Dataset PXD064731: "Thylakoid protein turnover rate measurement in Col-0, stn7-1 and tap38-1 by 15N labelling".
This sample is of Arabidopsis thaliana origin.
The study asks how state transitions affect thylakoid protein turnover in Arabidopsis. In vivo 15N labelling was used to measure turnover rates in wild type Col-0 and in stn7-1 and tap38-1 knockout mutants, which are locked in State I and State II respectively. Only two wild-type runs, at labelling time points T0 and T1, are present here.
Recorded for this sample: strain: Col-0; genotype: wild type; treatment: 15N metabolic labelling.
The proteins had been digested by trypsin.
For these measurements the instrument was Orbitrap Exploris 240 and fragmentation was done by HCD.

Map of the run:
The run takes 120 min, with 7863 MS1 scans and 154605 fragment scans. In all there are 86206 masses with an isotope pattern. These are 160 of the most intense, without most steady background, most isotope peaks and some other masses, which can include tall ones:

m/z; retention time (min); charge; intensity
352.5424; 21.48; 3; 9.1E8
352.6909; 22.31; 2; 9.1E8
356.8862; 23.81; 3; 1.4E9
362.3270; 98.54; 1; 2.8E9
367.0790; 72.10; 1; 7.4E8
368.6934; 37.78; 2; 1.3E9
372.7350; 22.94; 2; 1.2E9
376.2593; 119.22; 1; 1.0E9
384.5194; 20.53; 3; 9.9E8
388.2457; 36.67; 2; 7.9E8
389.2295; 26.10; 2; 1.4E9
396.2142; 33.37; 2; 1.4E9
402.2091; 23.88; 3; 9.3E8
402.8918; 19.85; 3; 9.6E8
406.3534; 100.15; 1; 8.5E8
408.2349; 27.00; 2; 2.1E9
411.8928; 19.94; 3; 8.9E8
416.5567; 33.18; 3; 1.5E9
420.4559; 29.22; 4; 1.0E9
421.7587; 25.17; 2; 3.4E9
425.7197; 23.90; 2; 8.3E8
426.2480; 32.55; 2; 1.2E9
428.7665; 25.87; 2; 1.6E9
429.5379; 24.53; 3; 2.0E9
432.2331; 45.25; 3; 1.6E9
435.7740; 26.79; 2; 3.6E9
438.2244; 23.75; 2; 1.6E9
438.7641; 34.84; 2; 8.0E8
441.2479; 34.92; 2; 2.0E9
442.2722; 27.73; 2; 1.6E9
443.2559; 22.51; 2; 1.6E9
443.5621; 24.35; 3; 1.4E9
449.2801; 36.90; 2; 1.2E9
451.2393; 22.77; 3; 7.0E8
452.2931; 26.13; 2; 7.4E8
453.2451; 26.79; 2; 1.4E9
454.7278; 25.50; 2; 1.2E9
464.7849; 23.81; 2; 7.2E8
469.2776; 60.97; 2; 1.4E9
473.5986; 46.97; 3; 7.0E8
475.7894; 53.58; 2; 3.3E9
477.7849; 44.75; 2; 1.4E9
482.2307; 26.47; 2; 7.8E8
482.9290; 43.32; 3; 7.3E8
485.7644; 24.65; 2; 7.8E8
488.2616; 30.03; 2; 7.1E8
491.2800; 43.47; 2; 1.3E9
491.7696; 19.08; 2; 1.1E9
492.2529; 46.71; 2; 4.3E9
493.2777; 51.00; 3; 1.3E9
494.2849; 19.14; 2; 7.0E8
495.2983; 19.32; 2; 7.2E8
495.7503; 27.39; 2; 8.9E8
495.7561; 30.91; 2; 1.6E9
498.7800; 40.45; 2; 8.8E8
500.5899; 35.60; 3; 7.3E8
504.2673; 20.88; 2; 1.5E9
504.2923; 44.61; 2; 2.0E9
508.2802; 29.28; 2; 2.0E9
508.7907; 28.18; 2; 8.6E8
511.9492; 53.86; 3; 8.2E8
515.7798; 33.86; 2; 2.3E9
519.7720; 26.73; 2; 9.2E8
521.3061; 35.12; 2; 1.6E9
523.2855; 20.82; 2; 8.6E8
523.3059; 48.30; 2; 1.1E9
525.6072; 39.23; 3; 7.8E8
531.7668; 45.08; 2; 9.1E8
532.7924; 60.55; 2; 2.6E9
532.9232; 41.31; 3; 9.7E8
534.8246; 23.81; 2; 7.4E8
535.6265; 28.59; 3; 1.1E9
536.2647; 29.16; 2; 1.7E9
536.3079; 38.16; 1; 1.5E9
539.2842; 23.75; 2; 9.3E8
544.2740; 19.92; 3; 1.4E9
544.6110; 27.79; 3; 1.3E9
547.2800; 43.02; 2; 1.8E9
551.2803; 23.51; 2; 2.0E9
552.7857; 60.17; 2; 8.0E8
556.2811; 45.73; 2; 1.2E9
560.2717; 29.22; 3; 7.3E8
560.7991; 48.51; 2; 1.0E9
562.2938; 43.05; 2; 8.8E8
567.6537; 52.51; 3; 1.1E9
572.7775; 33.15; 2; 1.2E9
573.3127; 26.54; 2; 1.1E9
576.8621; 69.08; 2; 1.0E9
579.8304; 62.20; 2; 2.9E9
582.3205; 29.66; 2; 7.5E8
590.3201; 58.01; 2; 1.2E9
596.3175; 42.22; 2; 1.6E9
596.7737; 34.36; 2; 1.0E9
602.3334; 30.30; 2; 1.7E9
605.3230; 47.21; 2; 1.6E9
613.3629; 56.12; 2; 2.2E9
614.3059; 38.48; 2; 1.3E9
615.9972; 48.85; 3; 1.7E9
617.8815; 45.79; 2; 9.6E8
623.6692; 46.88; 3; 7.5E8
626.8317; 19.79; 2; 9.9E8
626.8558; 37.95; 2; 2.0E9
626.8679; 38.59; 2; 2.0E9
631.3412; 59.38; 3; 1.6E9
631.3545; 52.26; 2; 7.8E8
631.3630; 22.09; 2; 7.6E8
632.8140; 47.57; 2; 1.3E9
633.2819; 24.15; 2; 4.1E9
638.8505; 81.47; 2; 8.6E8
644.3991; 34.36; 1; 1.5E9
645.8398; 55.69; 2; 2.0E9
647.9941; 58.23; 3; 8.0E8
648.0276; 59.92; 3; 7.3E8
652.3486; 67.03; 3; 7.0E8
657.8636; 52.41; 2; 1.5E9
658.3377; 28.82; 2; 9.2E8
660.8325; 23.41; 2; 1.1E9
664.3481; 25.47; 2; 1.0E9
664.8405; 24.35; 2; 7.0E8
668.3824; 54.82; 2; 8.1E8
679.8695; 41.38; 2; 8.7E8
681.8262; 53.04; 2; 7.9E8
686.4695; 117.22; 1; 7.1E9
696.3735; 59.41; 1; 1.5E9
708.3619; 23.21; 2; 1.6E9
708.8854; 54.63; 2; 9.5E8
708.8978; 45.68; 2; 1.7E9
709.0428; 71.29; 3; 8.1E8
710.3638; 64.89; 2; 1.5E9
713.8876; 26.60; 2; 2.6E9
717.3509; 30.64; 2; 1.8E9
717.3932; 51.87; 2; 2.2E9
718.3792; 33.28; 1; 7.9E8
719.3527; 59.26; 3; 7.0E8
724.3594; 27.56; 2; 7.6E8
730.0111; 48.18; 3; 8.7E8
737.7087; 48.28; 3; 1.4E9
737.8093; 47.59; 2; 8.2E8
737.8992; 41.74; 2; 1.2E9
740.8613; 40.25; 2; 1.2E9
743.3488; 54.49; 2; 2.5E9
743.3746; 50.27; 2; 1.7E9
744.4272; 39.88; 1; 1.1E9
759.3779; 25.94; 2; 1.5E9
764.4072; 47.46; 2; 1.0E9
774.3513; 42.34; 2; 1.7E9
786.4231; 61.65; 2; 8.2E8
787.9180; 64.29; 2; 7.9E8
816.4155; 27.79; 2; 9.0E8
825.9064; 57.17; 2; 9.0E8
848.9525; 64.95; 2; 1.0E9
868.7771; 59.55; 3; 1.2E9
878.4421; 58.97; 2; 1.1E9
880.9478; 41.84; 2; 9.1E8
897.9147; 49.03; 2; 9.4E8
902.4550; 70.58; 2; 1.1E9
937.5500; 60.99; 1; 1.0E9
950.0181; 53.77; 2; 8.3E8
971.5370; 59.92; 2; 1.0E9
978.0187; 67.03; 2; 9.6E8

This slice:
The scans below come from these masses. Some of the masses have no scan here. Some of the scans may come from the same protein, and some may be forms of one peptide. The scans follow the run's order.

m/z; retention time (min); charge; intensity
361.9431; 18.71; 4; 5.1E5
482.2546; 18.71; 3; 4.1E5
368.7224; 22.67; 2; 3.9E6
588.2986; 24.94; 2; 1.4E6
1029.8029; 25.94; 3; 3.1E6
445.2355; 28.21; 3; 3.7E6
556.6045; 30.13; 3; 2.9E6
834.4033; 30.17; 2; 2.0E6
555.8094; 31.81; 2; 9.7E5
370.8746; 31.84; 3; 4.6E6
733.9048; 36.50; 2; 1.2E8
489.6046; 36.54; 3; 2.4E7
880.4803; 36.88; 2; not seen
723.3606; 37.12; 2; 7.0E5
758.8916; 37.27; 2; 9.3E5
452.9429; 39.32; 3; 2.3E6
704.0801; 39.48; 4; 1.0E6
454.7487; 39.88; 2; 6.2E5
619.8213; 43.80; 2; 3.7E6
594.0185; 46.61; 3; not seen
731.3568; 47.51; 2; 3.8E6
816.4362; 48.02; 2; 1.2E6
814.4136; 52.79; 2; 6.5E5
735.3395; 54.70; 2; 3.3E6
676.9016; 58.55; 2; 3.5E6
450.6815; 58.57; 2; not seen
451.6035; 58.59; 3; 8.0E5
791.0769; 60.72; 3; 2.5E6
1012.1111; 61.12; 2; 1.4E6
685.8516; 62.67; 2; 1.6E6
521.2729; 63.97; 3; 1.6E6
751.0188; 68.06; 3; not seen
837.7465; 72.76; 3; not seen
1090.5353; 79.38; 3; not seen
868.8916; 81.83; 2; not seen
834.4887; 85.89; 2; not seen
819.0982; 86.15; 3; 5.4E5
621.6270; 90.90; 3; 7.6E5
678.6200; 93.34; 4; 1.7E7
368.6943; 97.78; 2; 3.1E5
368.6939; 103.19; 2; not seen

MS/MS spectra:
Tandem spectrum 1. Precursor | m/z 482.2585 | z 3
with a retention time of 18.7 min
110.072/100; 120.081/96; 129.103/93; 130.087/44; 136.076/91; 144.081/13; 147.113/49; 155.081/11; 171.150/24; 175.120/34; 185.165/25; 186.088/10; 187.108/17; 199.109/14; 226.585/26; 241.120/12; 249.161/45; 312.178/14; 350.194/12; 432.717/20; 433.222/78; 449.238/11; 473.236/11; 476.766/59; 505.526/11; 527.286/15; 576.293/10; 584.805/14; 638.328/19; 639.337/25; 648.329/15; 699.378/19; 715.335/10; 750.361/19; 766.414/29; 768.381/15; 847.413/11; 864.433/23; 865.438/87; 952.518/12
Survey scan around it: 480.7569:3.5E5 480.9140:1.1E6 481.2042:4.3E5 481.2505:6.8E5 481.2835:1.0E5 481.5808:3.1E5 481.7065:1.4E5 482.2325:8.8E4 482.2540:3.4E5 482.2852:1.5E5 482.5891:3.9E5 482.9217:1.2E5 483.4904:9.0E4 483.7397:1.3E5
Sequence: LYDTPGVHLHHR
Certainty: 99%
From: NO-associated protein 1, chloroplastic/mitochondrial (NOA1, Q66GP9)
Fragment annotation:
110.072,Imm-H
136.076,Imm-Y
476.766,y8++
249.161,a2
175.120,y1
699.378,y5
527.286,y9++
312.178,y2
199.109,int. TP
584.805,y10++
350.194,y5++
952.518,y8
155.081,int. PG
449.238,y3
576.293,y10-NH3++

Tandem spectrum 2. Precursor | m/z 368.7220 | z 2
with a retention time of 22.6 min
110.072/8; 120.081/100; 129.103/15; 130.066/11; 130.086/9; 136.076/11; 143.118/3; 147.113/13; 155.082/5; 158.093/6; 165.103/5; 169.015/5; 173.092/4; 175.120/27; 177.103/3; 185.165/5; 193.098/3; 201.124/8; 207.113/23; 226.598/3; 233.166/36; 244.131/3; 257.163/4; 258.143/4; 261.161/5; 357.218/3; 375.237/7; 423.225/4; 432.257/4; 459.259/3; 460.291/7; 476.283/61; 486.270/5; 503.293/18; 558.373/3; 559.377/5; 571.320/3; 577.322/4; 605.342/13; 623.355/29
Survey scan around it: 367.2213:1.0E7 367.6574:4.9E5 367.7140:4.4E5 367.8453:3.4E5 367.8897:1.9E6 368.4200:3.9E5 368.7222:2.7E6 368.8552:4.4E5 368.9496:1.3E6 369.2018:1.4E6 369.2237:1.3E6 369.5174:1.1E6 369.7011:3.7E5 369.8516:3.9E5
Sequence: no reliable match

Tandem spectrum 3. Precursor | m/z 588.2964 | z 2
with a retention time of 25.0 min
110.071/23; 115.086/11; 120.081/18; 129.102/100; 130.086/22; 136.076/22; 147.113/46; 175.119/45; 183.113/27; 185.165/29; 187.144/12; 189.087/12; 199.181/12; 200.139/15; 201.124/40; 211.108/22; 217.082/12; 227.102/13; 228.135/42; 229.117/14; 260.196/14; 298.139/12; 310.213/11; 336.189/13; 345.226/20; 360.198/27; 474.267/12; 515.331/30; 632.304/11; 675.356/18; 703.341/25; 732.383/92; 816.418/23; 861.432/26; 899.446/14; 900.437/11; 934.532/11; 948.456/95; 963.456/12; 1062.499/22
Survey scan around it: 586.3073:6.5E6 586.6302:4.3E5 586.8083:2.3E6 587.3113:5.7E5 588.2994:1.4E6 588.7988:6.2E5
Sequence: LNSEGC[+57.0215]GLGIR
Certainty: 99%
From: Pentatricopeptide repeat-containing protein At1g74850, chloroplastic (PTAC2, Q9S7Q2)
Fragment annotation:
948.456,y9
732.383,y7
175.119,y1
228.135,b2
515.331,y5
861.432,y8
1062.499,y10
211.108,b2-NH3
345.226,y3
675.356,y6
200.139,a2
298.139,b3-NH3
217.082,int. SE
189.087,int. SE-CO
Probably mixed in: VIM[+15.9949]LAQEEAR (2+, m/z 588.31): b3 360.198, y5 632.304, y6 703.341, y7 816.418, y8 963.456

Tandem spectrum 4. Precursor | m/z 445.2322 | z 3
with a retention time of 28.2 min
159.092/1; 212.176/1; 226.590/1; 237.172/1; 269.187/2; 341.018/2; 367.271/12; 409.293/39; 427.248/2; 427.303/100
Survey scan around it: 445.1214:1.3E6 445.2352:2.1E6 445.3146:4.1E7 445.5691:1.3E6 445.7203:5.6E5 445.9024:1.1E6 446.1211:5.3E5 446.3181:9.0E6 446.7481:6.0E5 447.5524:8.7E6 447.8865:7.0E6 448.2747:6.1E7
Sequence: LNWASLSSGDKR
Certainty: 60%
Not ruled out: none of these [40%]
From: Polyadenylate-binding protein RBP45B (RBP45B, Q9SAB3), if the peptide is right
Fragment annotation:
159.092,Imm-W

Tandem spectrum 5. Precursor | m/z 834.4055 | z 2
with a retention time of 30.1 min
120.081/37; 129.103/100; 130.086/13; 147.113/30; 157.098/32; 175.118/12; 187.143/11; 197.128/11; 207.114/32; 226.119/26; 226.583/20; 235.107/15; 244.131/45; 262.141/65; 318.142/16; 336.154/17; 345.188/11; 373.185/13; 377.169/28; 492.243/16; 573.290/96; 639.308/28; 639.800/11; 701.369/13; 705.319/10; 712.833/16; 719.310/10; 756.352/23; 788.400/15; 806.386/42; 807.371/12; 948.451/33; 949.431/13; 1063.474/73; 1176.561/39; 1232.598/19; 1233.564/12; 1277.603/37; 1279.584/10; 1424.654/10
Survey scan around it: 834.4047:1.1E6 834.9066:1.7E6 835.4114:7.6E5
Sequence: GVSFTIDC[+57.0215]SKPVDDK
Certainty: 99%
From: Large ribosomal subunit protein eL22z (RPL22B, Q9M9W1) (or a close relative)
Fragment annotation:
129.103,a2
573.290,y5
1063.474,y9
262.141,y2
244.131,b3
1176.561,y10
120.081,Imm-F
1277.603,y11
948.451,y8
207.114,int. SF-CO
157.098,b2
147.113,y1
639.308,y11++
377.169,y3
226.119,b3-H2O
756.352,y13++
336.154,int. SFT
492.243,b5
712.833,y12++
235.107,int. SF
373.185,b4-H2O
130.086,y1-NH3
197.128,int. PV

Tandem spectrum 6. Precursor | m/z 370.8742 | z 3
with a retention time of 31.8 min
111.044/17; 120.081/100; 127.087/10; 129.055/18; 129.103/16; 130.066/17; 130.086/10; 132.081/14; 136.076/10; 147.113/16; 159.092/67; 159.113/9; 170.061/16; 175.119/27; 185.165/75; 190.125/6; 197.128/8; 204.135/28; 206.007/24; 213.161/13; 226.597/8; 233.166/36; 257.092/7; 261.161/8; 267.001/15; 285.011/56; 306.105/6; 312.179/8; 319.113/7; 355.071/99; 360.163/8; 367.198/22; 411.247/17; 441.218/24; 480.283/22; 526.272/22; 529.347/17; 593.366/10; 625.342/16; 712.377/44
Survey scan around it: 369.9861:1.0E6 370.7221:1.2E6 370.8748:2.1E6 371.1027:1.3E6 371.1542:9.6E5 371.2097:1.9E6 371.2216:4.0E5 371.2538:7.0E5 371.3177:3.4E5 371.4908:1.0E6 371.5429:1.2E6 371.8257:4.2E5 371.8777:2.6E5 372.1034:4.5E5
Sequence: LVWSVDVHR
Certainty: 99%
From: Pentatricopeptide repeat-containing protein At1g74850, chloroplastic (PTAC2, Q9S7Q2)
Fragment annotation:
185.165,a2
159.092,Imm-W
712.377,y6
175.119,y1
441.218,y7-NH3++
526.272,y4
411.247,y3
625.342,y5
213.161,b2
312.179,y2

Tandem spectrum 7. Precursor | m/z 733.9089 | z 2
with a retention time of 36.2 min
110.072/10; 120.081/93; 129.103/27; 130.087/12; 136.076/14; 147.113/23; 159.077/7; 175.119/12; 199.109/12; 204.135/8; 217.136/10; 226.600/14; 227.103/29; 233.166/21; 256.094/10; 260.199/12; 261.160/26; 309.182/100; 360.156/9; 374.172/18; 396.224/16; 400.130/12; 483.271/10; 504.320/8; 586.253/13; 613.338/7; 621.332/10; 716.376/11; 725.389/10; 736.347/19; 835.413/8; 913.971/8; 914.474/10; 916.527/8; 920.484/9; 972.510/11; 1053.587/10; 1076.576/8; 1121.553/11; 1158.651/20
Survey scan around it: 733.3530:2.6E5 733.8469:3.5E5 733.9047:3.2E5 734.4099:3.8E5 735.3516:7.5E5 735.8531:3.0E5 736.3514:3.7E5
Sequence: VSNIHQVIGQMIK
Certainty: 90%
From: Pentatricopeptide repeat-containing protein At1g74850, chloroplastic (PTAC2, Q9S7Q2)
Fragment annotation:
129.103,y1-H2O
147.113,y1
396.224,b4-H2O
130.087,y1-NH3
260.199,y2
110.072,Imm-H
725.389,parent-NH3++
1053.587,y9
916.527,y8
1076.576,b10

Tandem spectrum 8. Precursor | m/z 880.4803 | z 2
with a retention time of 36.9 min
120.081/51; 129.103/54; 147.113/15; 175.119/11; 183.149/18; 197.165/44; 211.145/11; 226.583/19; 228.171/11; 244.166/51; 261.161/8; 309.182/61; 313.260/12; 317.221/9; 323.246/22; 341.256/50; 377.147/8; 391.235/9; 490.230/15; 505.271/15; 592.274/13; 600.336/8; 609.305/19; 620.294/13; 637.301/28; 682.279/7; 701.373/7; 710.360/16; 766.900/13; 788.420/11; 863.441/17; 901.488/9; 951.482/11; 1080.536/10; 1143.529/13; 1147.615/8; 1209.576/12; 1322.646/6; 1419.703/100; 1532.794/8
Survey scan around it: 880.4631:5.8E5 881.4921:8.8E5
Sequence: KVIPLEEYSTGPEGLK
Certainty: 99%
From: Peptidyl-prolyl cis-trans isomerase FKBP18, chloroplastic (FKBP18, Q9LM71)
Fragment annotation:
1419.703,y13
129.103,y1-H2O
341.256,b3
323.246,b3-H2O
710.360,y13++
147.113,y1
766.900,y14++
313.260,a3
1209.576,y11
211.145,b2-NH3
788.420,y8
228.171,b2
951.482,y9
1080.536,y10
317.221,y3
1532.794,y14
600.336,y6
701.373,y7
1322.646,y12

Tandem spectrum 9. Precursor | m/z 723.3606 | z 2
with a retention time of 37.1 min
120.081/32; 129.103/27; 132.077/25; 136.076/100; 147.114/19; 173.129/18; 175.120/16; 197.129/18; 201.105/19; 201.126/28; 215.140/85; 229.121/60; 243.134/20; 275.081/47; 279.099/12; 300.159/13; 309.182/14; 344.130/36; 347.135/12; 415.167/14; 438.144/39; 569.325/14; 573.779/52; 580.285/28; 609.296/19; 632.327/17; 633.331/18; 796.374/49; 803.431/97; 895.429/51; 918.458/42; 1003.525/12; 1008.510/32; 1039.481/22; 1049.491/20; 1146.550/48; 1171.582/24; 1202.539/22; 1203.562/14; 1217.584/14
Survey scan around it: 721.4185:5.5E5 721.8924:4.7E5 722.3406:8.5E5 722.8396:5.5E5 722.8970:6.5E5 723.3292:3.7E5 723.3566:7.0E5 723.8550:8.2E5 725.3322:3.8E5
Sequence: VEAPMDPTTELSR
Certainty: 90%
From: Enhancer of mRNA-decapping protein 4 (VCS, Q9LTT8) (or a close relative)
Fragment annotation:
803.431,y7
229.121,b2
573.779,y10++
1146.550,y10
918.458,y8
344.130,int. PMD
201.126,a2
1049.491,y9
609.296,y11++
175.120,y1
1217.584,y11
415.167,int. APMD
300.159,b3
Probably mixed in: NC[+57.0215]YIVTDGFSGGR (2+, m/z 723.33): b2 275.081, b3 438.144, y6 580.285, y9 895.429, y10 1008.510, y11 1171.582

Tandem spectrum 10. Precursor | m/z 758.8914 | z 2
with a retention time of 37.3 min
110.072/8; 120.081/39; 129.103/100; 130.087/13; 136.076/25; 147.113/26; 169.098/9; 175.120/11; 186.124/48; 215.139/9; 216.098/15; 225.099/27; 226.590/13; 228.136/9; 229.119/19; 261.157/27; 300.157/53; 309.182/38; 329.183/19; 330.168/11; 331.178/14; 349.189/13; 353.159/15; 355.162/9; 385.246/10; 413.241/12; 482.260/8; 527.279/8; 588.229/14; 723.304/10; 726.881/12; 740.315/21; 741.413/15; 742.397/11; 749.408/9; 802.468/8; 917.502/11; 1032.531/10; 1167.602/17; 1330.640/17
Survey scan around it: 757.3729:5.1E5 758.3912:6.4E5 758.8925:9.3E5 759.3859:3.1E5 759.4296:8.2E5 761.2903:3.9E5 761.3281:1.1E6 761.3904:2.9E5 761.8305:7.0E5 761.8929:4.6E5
Sequence: GKYSYDVESLINK selected as M+1
Certainty: 99%
From: Pentatricopeptide repeat-containing protein At1g74850, chloroplastic (PTAC2, Q9S7Q2)
Fragment annotation:
129.103,y1-H2O
186.124,b2
261.157,y2
147.113,y1
136.076,Imm-Y
1167.602,y10
331.178,b3-H2O
130.087,y1-NH3
349.189,b3
917.502,y8
330.168,int. ESL
169.098,b2-NH3
802.468,y7

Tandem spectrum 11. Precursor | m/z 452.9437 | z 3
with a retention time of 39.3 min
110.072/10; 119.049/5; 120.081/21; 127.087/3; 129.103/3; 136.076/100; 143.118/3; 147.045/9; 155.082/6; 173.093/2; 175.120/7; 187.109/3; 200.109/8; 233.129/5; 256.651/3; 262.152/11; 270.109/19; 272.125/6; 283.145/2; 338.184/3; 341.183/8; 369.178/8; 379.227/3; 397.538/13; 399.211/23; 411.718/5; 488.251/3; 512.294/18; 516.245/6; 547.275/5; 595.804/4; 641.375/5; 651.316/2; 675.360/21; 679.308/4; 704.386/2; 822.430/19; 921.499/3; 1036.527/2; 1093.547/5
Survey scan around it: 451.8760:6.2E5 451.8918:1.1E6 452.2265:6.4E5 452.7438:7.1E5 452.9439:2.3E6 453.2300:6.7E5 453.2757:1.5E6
Sequence: GLVPLHVPLQQR
Certainty: 60%
Not ruled out: none of these [40%]
From: Probable methyltransferase At1g29790 (CLSC5, Q8RWB7), if the peptide is right
Fragment annotation:
110.072,Imm-H
175.120,y1
641.375,y5
143.118,a2

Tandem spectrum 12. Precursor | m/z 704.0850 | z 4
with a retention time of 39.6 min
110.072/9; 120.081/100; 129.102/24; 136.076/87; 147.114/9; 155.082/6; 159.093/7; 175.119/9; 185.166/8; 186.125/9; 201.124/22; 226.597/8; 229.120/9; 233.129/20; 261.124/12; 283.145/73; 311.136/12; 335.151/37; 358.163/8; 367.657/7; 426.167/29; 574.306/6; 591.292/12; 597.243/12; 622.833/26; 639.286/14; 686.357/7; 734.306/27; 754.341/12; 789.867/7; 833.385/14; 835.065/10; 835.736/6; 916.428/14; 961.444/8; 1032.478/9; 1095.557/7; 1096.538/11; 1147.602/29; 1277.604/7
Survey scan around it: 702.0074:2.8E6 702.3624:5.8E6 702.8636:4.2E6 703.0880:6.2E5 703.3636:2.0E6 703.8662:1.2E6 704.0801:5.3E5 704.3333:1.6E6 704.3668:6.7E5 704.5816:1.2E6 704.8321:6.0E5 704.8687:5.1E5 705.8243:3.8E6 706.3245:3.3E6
Sequence: FYDIEEGKGPVATEGSTAQVHFDC[+57.0215]R
Certainty: 90%
From: Peptidyl-prolyl cis-trans isomerase FKBP18, chloroplastic (FKBP18, Q9LM71)
Fragment annotation:
120.081,Imm-F
136.076,Imm-Y
283.145,a2
335.151,y2
426.167,b3
734.306,y5
201.124,int. DI-CO
916.428,y17++
833.385,y6
639.286,y11++
597.243,y4
311.136,b2
754.341,y13++
835.065,y23+++
110.072,Imm-H
175.119,y1
186.125,int. GK
229.120,int. DI
1032.478,y8
961.444,y7
358.163,int. DIE
789.867,y14++
367.657,y5++
155.082,int. GP

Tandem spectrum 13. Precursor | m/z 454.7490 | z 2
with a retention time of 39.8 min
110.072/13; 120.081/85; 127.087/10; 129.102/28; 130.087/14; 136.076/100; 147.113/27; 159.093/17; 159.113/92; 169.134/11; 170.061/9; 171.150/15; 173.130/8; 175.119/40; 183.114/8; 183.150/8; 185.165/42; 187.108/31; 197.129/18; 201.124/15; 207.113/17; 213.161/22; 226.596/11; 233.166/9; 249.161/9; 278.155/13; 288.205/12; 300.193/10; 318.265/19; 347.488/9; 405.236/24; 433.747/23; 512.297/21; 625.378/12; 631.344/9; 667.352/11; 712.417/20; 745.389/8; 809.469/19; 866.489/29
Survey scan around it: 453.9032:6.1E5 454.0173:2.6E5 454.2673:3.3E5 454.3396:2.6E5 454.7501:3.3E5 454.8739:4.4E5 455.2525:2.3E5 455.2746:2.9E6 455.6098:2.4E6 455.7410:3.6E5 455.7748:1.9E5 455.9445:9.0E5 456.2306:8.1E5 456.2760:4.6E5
Sequence: QLFLEMK
Certainty: 50%
Not ruled out: none of these [50%]
From: Pentatricopeptide repeat-containing protein At1g74850, chloroplastic (PTAC2, Q9S7Q2) (or a close relative), if the peptide is right
Fragment annotation:
120.081,Imm-F
129.102,y1-H2O
147.113,y1
130.087,y1-NH3
278.155,y2
667.352,y5
631.344,b5
Probably mixed in: SVIVVGPSLSLHR (3+, m/z 455.28): y1 175.119, b2 187.108, b3 300.193, y4 512.297, y5 625.378, y8 866.489

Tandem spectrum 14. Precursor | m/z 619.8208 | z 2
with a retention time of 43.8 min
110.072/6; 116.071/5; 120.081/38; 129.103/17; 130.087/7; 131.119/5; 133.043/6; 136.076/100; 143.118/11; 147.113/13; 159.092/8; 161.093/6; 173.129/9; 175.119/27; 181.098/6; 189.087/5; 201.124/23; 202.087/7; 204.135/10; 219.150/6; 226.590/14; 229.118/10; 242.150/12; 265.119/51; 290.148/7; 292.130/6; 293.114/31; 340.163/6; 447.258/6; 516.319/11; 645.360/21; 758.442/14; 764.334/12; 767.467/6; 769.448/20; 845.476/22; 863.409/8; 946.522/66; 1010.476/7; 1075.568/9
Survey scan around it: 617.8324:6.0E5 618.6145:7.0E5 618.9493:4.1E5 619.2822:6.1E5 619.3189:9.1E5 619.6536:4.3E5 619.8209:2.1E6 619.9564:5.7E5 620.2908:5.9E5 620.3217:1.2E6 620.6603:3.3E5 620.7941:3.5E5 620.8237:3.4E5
Sequence: YETSLELLDR
Certainty: 99%
From: Pentatricopeptide repeat-containing protein At1g74850, chloroplastic (PTAC2, Q9S7Q2)
Fragment annotation:
136.076,Imm-Y
946.522,y8
265.119,a2
293.114,b2
175.119,y1
201.124,int. SL
845.476,y7
645.360,y5
758.442,y6
516.319,y4
229.118,int. LD
1075.568,y9
173.129,int. SL-CO
290.148,y2
161.093,int. TS-CO
189.087,int. TS

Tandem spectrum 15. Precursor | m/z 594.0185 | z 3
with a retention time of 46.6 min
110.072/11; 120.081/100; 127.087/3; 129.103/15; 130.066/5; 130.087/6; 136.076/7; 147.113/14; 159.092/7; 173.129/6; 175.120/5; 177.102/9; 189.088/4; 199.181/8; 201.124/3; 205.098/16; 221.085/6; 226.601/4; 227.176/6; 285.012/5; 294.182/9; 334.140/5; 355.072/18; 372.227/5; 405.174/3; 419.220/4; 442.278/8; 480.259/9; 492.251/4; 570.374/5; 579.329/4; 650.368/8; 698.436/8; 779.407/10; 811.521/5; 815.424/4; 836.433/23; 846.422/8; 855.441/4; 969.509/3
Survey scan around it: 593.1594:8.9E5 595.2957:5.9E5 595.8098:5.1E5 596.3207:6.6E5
Sequence: HGEVFLTALLQKPVAR selected as M+1
Certainty: 90%
From: Probable methyltransferase At1g29790 (CLSC5, Q8RWB7)
Fragment annotation:
120.081,Imm-F
110.072,Imm-H
442.278,y4
698.436,y6
175.120,y1
570.374,y5
811.521,y7
855.441,b8
419.220,b8-H2O++

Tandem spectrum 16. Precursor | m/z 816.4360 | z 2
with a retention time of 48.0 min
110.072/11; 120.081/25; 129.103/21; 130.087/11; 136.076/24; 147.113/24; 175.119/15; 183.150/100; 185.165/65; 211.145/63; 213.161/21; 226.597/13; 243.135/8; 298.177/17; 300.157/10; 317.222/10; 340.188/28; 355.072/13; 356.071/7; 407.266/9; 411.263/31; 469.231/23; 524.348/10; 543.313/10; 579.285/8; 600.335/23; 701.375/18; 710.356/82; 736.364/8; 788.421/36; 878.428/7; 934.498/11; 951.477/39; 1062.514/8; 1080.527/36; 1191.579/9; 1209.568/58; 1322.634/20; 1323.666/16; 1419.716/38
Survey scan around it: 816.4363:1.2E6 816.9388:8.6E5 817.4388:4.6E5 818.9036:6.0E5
Against scan 8, this peptide measures about 128.09 Da lighter. Shared peaks include scan 8's y7, y8, y9, y10, y11, y12, y13 and y13++. Shifted by that mass: scan 8's b3 to 213.161 (b2 here).
Sequence: VIPLEEYSTGPEGLK
Certainty: 99%
From: Peptidyl-prolyl cis-trans isomerase FKBP18, chloroplastic (FKBP18, Q9LM71)
Fragment annotation:
183.150,int. IP-CO
710.356,y13++
185.165,a2
211.145,int. IP
1209.568,y11
951.477,y9
1419.716,y13
1080.527,y10
788.421,y8
340.188,int. PLE
136.076,Imm-Y
147.113,y1
600.335,y6
469.231,int. PLEE
213.161,b2
129.103,y1-H2O
1322.634,y12
701.375,y7
130.087,y1-NH3
317.222,y3
300.157,int. EGL
543.313,y5
1062.514,y10-H2O
243.135,int. LE

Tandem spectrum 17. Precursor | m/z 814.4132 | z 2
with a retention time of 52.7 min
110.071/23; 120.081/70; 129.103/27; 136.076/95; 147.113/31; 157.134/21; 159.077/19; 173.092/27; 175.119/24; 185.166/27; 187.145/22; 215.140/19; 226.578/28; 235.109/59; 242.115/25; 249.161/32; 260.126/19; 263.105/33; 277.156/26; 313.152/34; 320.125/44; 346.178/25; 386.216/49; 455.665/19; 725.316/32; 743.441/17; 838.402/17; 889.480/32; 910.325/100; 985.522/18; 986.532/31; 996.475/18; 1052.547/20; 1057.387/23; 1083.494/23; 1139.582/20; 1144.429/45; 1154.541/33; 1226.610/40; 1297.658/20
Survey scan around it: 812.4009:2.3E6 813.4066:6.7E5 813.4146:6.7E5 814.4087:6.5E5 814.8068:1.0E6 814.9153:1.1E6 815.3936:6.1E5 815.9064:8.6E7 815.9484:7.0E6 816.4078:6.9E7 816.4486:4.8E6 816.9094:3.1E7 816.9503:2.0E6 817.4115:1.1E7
Sequence: unknown

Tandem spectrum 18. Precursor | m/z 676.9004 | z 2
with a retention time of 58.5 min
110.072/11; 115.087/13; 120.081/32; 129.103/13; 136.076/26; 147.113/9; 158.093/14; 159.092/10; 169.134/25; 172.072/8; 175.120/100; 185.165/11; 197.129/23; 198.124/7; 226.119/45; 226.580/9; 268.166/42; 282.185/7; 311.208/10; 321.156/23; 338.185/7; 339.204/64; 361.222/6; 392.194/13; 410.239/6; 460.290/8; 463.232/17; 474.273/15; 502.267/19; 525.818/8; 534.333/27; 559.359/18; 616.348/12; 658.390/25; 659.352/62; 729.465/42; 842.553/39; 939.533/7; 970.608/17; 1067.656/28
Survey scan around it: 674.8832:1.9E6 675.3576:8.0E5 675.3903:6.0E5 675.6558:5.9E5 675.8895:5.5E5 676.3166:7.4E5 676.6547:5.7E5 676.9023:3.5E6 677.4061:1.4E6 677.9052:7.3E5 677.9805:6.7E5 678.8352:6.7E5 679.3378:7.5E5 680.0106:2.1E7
Sequence: GDLPQLAVVVSVR
Certainty: 99%
From: Pentatricopeptide repeat-containing protein At1g74850, chloroplastic (PTAC2, Q9S7Q2)
Fragment annotation:
175.120,y1
339.204,int. LPQ
729.465,y7
842.553,y8
1067.656,y10
534.333,y10++
559.359,y5
970.608,y9
158.093,y1-NH3
525.818,y10-NH3++
460.290,y4
410.239,int. PQLA
361.222,y3

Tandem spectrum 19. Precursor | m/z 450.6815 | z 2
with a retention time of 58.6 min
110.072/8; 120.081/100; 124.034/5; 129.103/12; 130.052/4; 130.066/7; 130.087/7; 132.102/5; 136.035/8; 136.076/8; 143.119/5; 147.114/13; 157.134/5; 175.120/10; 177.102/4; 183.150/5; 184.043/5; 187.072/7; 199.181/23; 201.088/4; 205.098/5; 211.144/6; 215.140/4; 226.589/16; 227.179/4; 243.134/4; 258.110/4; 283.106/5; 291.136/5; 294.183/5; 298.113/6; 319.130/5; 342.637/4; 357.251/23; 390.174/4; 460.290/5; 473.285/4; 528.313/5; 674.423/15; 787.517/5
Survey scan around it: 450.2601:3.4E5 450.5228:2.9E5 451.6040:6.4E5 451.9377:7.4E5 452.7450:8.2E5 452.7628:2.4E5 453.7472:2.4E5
Sequence: none found

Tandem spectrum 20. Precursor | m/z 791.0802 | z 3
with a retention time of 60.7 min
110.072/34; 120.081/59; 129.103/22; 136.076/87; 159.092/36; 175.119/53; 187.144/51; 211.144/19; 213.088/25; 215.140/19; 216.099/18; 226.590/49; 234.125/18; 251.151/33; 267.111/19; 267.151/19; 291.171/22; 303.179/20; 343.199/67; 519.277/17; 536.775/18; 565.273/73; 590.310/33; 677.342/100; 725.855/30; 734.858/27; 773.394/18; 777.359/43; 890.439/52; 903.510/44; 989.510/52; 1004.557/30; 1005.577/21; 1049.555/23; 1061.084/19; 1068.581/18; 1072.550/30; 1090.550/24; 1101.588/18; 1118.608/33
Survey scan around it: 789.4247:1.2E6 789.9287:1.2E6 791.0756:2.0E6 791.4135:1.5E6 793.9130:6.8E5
Sequence: HEGIQPDIVTYNTLLSAC[+57.0215]AIR
Certainty: 99%
From: Pentatricopeptide repeat-containing protein At1g74850, chloroplastic (PTAC2, Q9S7Q2)
Fragment annotation:
677.342,y6
136.076,Imm-Y
565.273,b5
175.119,y1
989.510,b9
890.439,b8
187.144,int. TL-CO
903.510,y8
777.359,b7
110.072,Imm-H
1118.608,y10
590.310,y5
1072.550,b10-H2O
725.855,b13-H2O++
1004.557,y9
734.858,b13++
213.088,int. PD
1090.550,b10
267.111,b2
215.140,int. TL
1101.588,y10-NH3
536.775,b10-H2O++
773.394,y7-NH3
216.099,int. NT
519.277,y4

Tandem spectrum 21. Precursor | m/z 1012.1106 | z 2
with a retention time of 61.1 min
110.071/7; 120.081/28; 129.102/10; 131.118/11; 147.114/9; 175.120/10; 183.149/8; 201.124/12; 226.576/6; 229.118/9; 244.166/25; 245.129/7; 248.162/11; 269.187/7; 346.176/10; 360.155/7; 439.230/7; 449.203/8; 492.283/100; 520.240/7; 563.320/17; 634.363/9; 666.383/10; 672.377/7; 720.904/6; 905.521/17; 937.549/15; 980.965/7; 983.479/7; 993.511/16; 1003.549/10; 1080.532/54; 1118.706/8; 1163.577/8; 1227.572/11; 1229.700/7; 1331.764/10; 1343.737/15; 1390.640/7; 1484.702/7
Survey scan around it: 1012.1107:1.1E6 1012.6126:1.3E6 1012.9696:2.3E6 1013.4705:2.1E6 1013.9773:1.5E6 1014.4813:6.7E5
Sequence: GVTIAHGGVLPNINPILLPK
Certainty: 90%
From: Probable histone H2A.4 (At5g02560, Q9LZ46)
Fragment annotation:
244.166,y2
905.521,b10
1343.737,b14
129.102,a2
147.114,y1
1118.706,y10
672.377,b14++
110.071,Imm-H
1229.700,b13
439.230,int. PNIN
720.904,b15++

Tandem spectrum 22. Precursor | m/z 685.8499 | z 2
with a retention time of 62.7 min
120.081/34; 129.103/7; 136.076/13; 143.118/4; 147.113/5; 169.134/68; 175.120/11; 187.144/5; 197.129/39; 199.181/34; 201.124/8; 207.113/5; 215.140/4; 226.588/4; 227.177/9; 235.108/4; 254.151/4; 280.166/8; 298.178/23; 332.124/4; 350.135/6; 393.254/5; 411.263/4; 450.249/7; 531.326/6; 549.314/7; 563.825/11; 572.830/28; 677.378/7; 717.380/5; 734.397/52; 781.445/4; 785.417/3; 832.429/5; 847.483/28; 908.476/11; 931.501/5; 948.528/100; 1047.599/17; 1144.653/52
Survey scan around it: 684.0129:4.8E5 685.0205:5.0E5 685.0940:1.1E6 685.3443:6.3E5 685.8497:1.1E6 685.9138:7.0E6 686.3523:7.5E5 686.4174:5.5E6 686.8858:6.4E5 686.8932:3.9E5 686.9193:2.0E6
Sequence: FSDLGFDLSLEK
Certainty: 90%
From: Probable methyltransferase At1g29790 (CLSC5, Q8RWB7)
Fragment annotation:
120.081,Imm-F
908.476,y8
129.103,y1-H2O
350.135,b3
207.113,a2
147.113,y1
235.108,b2
332.124,b3-H2O
Probably mixed in: LIPVTLGQVFQR (2+, m/z 685.91): y1 175.120, b2 227.177, y3 450.249, y4 549.314, y6 734.397, y7 847.483, y8 948.528, y9 1047.599, y10 1144.653

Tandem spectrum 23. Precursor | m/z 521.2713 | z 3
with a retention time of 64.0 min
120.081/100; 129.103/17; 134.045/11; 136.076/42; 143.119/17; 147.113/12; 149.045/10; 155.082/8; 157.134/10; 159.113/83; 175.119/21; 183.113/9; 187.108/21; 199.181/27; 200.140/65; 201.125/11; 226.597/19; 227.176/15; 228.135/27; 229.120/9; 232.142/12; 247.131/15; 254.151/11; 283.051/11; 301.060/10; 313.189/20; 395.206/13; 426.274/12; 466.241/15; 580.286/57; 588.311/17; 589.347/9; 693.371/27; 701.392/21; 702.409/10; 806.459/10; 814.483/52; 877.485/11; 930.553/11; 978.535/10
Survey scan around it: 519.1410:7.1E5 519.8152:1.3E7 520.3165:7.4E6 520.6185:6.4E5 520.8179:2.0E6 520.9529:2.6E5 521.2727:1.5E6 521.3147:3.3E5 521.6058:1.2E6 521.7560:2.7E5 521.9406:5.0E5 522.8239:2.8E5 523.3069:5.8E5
Sequence: SVFSYTALINAYGR
Certainty: 99%
From: Pentatricopeptide repeat-containing protein At1g74850, chloroplastic (PTAC2, Q9S7Q2)
Fragment annotation:
120.081,Imm-F
159.113,a2
200.140,int. IN-CO
580.286,y5
136.076,Imm-Y
199.181,int. LI-CO
228.135,int. IN
693.371,y6
187.108,b2
175.119,y1
227.176,int. LI
466.241,y4
395.206,y3
232.142,y2
877.485,y8
806.459,y7
978.535,y9

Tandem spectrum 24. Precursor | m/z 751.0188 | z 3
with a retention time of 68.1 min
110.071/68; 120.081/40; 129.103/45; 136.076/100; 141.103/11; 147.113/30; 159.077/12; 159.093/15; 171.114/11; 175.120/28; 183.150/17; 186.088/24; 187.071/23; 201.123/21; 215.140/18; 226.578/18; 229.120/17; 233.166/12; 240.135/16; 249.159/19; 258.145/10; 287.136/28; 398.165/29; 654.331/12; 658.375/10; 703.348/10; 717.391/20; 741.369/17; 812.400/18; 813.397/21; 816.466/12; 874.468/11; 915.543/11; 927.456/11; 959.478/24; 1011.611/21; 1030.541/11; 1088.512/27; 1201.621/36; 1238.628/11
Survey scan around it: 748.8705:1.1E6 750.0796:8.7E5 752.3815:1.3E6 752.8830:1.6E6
Sequence: [-17.0265]-QTGQVEGYGFIEFASHAAAER
Certainty: 90%
From: Polyadenylate-binding protein RBP45B (RBP45B, Q9SAB3)
Fragment annotation:
136.076,Imm-Y
110.071,Imm-H
120.081,Imm-F
398.165,b4
287.136,y2-NH3
175.120,y1
1088.512,y10
959.478,y9
186.088,int. GQ
187.071,int. EG
813.397,y15++
201.123,int. VE-CO
812.400,y8
741.369,y7
229.120,int. VE
654.331,y6
159.077,int. TG
927.456,y17++
703.348,y13++

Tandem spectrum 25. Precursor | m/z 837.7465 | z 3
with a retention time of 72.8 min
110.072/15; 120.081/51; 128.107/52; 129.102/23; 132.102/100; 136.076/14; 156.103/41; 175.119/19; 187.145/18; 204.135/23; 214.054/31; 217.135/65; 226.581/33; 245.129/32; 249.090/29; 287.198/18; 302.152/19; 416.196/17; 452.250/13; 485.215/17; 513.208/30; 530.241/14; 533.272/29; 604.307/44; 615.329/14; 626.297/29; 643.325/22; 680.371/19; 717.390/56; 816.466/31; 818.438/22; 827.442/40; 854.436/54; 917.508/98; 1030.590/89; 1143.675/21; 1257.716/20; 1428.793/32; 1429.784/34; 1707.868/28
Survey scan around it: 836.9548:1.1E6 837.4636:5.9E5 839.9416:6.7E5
Sequence: TM[+15.9949]NDGGIVPDLTTYSHLVETFGK
Certainty: 60%
Not ruled out: none of these [40%]
From: Pentatricopeptide repeat-containing protein At1g74850, chloroplastic (PTAC2, Q9S7Q2), if the peptide is right
Fragment annotation:
854.436,y15++
120.081,Imm-F
249.090,b2
1707.868,y15
204.135,y2
129.102,y1-H2O
680.371,y6
110.072,Imm-H
136.076,Imm-Y
452.250,y4

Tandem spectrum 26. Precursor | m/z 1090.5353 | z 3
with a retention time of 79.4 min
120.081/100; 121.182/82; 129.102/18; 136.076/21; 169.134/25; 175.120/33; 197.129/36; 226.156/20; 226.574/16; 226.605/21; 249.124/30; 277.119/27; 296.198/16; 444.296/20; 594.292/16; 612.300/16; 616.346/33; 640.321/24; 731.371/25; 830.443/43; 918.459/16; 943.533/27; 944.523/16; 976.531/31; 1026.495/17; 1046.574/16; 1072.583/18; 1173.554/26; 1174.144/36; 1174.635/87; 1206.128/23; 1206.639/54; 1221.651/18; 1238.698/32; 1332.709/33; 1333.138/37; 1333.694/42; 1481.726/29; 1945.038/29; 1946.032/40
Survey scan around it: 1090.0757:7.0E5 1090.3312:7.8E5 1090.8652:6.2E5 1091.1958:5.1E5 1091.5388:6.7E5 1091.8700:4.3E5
Sequence: EFVDNPN[+0.9840]GLFSAQAAPKPPPAMYFITEGMK selected as M+1
Certainty: 25%
Not ruled out: EFVDNPNGLFSAQAAPKPPPAMYFITEGMK selected as M+2 [5%]; EFVDN[+0.9840]PNGLFSAQAAPKPPPAMYFITEGMK selected as M+1 [5%]; none of these [65%]
The extra dalton could be deamidation or an isotope peak.
From: Peptidyl-prolyl cis-trans isomerase FKBP18, chloroplastic (FKBP18, Q9LM71), if the peptide is right
Fragment annotation (top candidate):
120.081,Imm-F
249.124,a2
1481.726,y13
277.119,b2
1173.554,y10-NH3
136.076,Imm-Y
129.102,y1-H2O

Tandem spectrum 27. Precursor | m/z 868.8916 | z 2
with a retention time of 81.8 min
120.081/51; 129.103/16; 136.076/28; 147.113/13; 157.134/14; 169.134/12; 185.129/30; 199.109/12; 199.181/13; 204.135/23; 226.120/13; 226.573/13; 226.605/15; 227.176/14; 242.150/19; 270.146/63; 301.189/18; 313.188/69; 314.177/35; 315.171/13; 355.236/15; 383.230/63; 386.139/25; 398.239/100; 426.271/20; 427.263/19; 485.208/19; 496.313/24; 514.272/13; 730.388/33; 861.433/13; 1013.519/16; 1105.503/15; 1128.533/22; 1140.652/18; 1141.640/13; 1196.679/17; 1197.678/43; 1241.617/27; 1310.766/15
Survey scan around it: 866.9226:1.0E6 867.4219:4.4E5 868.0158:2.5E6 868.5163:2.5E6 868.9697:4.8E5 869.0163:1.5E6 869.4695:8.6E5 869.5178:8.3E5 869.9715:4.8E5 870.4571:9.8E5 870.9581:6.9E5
Sequence: C[+39.9949]LEVFDEMPSQGVSR
Certainty: 40%
Not ruled out: none of these [60%]
From: Pentatricopeptide repeat-containing protein At1g74850, chloroplastic (PTAC2, Q9S7Q2), if the peptide is right
Fragment annotation:
120.081,Imm-F
730.388,y7
386.139,b3
485.208,b4
1105.503,y10
861.433,y8

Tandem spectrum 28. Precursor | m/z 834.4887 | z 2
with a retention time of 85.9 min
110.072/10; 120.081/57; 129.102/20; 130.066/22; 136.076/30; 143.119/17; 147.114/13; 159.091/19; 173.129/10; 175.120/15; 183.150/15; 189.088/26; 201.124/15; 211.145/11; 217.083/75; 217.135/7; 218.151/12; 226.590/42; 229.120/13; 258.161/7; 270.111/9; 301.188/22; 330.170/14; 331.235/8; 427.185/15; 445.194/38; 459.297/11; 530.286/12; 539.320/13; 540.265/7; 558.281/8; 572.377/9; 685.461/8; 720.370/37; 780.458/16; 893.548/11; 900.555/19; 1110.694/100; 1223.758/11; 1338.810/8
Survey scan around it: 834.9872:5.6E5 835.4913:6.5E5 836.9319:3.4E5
Sequence: SELDLPISQLLQIAK
Certainty: 99%
From: Probable methyltransferase At1g29790 (CLSC5, Q8RWB7)
Fragment annotation:
1110.694,y10
217.083,b2
445.194,b4
189.088,a2
129.102,y1-H2O
900.555,y8
183.150,int. LP-CO
201.124,y2-NH3
427.185,b4-H2O
330.170,b3
229.120,int. LD
147.114,y1
539.320,int. PISQL
218.151,y2
530.286,a5
211.145,int. LP
1223.758,y11
459.297,y4
572.377,y5
1338.810,y12
558.281,b5
685.461,y6
331.235,y3
540.265,b5-H2O

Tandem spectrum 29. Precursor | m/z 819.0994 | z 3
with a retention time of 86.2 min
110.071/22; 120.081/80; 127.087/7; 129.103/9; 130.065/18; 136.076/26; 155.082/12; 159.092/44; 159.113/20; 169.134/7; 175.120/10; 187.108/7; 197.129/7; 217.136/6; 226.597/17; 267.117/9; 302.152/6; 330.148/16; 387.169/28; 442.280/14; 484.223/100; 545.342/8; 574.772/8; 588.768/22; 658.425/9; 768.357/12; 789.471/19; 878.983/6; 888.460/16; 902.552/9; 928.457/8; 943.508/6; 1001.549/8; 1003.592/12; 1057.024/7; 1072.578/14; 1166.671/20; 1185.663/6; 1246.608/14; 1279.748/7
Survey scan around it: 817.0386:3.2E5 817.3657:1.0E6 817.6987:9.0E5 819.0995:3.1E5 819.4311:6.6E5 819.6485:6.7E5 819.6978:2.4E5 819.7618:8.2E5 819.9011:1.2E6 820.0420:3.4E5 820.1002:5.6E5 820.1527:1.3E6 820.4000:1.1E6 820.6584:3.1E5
Sequence: [-17.0265]-QIWC[+57.0215]KPNEHIYTIMISLLGR
Certainty: 90%
From: Pentatricopeptide repeat-containing protein At1g74850, chloroplastic (PTAC2, Q9S7Q2)
Fragment annotation:
159.092,Imm-W
136.076,Imm-Y
588.768,b9++
110.071,Imm-H
1166.671,y10
789.471,y7
1003.592,y9
768.357,b12-H2O++
175.120,y1
658.425,y6
902.552,y8
545.342,y5
197.129,a2
1279.748,y11
878.983,y15++

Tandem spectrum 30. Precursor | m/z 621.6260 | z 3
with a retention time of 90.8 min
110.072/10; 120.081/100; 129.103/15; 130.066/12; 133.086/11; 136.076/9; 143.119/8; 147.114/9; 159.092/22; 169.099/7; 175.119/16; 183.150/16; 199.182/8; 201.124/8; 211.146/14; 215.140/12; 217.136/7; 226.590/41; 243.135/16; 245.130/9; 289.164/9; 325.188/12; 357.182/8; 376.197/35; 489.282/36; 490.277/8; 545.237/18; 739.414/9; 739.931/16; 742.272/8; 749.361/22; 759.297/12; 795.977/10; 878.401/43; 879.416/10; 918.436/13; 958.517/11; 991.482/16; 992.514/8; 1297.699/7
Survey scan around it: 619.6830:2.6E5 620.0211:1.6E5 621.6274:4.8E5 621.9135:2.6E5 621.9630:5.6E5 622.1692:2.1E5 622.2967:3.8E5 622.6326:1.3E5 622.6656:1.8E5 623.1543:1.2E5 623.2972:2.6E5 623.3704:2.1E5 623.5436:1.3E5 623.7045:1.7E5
Sequence: WDDVNELLEEMLSNR
Certainty: 99%
From: Pentatricopeptide repeat-containing protein At1g74850, chloroplastic (PTAC2, Q9S7Q2)
Fragment annotation:
878.401,y7
489.282,y4
376.197,y3
749.361,y6
159.092,Imm-W
991.482,y8
175.119,y1
759.297,b6
289.164,y2
742.272,b6-NH3

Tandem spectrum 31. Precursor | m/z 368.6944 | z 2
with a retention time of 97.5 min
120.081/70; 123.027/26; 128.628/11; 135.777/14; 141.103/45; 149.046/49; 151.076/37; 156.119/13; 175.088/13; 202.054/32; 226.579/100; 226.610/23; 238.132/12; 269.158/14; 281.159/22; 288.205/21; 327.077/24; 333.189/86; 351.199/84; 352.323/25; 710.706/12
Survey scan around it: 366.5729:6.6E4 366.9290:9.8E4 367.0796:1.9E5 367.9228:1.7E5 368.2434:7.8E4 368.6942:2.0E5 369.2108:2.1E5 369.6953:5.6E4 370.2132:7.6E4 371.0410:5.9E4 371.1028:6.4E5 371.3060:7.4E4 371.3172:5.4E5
Sequence: unassigned

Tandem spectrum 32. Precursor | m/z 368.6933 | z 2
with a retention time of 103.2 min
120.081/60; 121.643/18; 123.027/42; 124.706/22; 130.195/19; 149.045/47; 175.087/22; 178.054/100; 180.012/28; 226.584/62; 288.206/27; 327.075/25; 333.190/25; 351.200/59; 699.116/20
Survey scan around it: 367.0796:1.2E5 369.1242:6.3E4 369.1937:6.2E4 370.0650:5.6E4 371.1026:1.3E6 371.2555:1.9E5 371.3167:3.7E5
Sequence: QAGFASR
Certainty: 25%
Not ruled out: none of these [75%]
From: non-specific serine/threonine protein kinase (AN1_LOCUS23185, A0A654G3Y0), if the peptide is right
Fragment annotation:
120.081,Imm-F
333.190,y3

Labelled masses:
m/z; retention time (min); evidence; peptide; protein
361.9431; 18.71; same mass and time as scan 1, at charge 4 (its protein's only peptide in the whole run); LYDTPGVHLHHR; NOA1 (rests on one peptide)
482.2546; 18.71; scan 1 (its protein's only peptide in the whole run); LYDTPGVHLHHR; NOA1 (rests on one peptide)
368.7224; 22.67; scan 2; unlabelled; -
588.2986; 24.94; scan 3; LNSEGC[+57.0215]GLGIR; PTAC2
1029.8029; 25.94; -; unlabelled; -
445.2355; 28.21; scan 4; LNWASLSSGDKR (uncertain); RBP45B, if the peptide is right
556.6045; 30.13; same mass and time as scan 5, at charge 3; GVSFTIDC[+57.0215]SKPVDDK; RPL22B (or a close relative)
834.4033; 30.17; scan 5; GVSFTIDC[+57.0215]SKPVDDK; RPL22B (or a close relative)
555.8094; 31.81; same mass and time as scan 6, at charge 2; LVWSVDVHR; PTAC2
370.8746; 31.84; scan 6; LVWSVDVHR; PTAC2
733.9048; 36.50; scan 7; VSNIHQVIGQMIK; PTAC2
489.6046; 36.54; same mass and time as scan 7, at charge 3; VSNIHQVIGQMIK; PTAC2
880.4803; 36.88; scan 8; KVIPLEEYSTGPEGLK; FKBP18
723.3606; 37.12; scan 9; VEAPMDPTTELSR; VCS (or a close relative)
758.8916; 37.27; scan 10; GKYSYDVESLINK selected as M+1; PTAC2
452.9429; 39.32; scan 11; GLVPLHVPLQQR (uncertain); CLSC5, if the peptide is right
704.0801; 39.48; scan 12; FYDIEEGKGPVATEGSTAQVHFDC[+57.0215]R; FKBP18
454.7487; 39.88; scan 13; QLFLEMK (uncertain); PTAC2 (or a close relative), if the peptide is right
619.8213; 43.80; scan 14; YETSLELLDR; PTAC2
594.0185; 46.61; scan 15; HGEVFLTALLQKPVAR selected as M+1; CLSC5
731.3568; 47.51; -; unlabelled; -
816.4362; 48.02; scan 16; VIPLEEYSTGPEGLK; FKBP18
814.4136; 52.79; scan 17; unlabelled; -
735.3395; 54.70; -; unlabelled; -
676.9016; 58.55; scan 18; GDLPQLAVVVSVR; PTAC2
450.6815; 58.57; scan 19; unlabelled; -
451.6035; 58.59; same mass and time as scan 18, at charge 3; GDLPQLAVVVSVR; PTAC2
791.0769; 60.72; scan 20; HEGIQPDIVTYNTLLSAC[+57.0215]AIR; PTAC2
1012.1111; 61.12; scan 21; GVTIAHGGVLPNINPILLPK; At5g02560
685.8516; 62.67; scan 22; FSDLGFDLSLEK; CLSC5
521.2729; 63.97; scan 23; SVFSYTALINAYGR; PTAC2
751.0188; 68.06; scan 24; [-17.0265]-QTGQVEGYGFIEFASHAAAER; RBP45B
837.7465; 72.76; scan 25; TM[+15.9949]NDGGIVPDLTTYSHLVETFGK (uncertain); PTAC2, if the peptide is right
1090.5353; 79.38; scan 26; EFVDNPN[+0.9840]GLFSAQAAPKPPPAMYFITEGMK selected as M+1 (only a guess); FKBP18, if the peptide is right
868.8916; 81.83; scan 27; C[+39.9949]LEVFDEMPSQGVSR (only a guess); PTAC2, if the peptide is right
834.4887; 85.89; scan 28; SELDLPISQLLQIAK; CLSC5
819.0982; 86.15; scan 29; [-17.0265]-QIWC[+57.0215]KPNEHIYTIMISLLGR; PTAC2
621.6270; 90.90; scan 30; WDDVNELLEEMLSNR; PTAC2
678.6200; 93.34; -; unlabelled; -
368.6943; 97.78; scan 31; unlabelled; -
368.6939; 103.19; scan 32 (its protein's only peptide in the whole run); QAGFASR (only a guess); non-specific serine/threonine protein kinase (A0A654G3Y0), if the peptide is right (rests on one peptide)

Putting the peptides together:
- Scans 3, 6, 7, 10, 14, 18, 20, 23, 29 and 30: 10 peptides of Pentatricopeptide repeat-containing protein At1g74850, chloroplastic (PTAC2, Q9S7Q2). These scans cover residues 70-82, 134-153, 175-188, 192-201, 240-260, 613-640, 659-669, 709-717 and 741-753 of its 862 residues. Scans 13, 25 and 27 may belong here too.
- Scans 8, 12 and 16: 3 peptides of Peptidyl-prolyl cis-trans isomerase FKBP18, chloroplastic (FKBP18, Q9LM71). These scans cover residues 78-118 of its 232 residues. Scan 26 may belong here too.
- Scans 15, 22 and 28: 3 peptides of Probable methyltransferase At1g29790 (CLSC5, Q8RWB7). These scans cover residues 185-196, 206-220 and 363-378 of its 378 residues. Scan 11 may belong here too.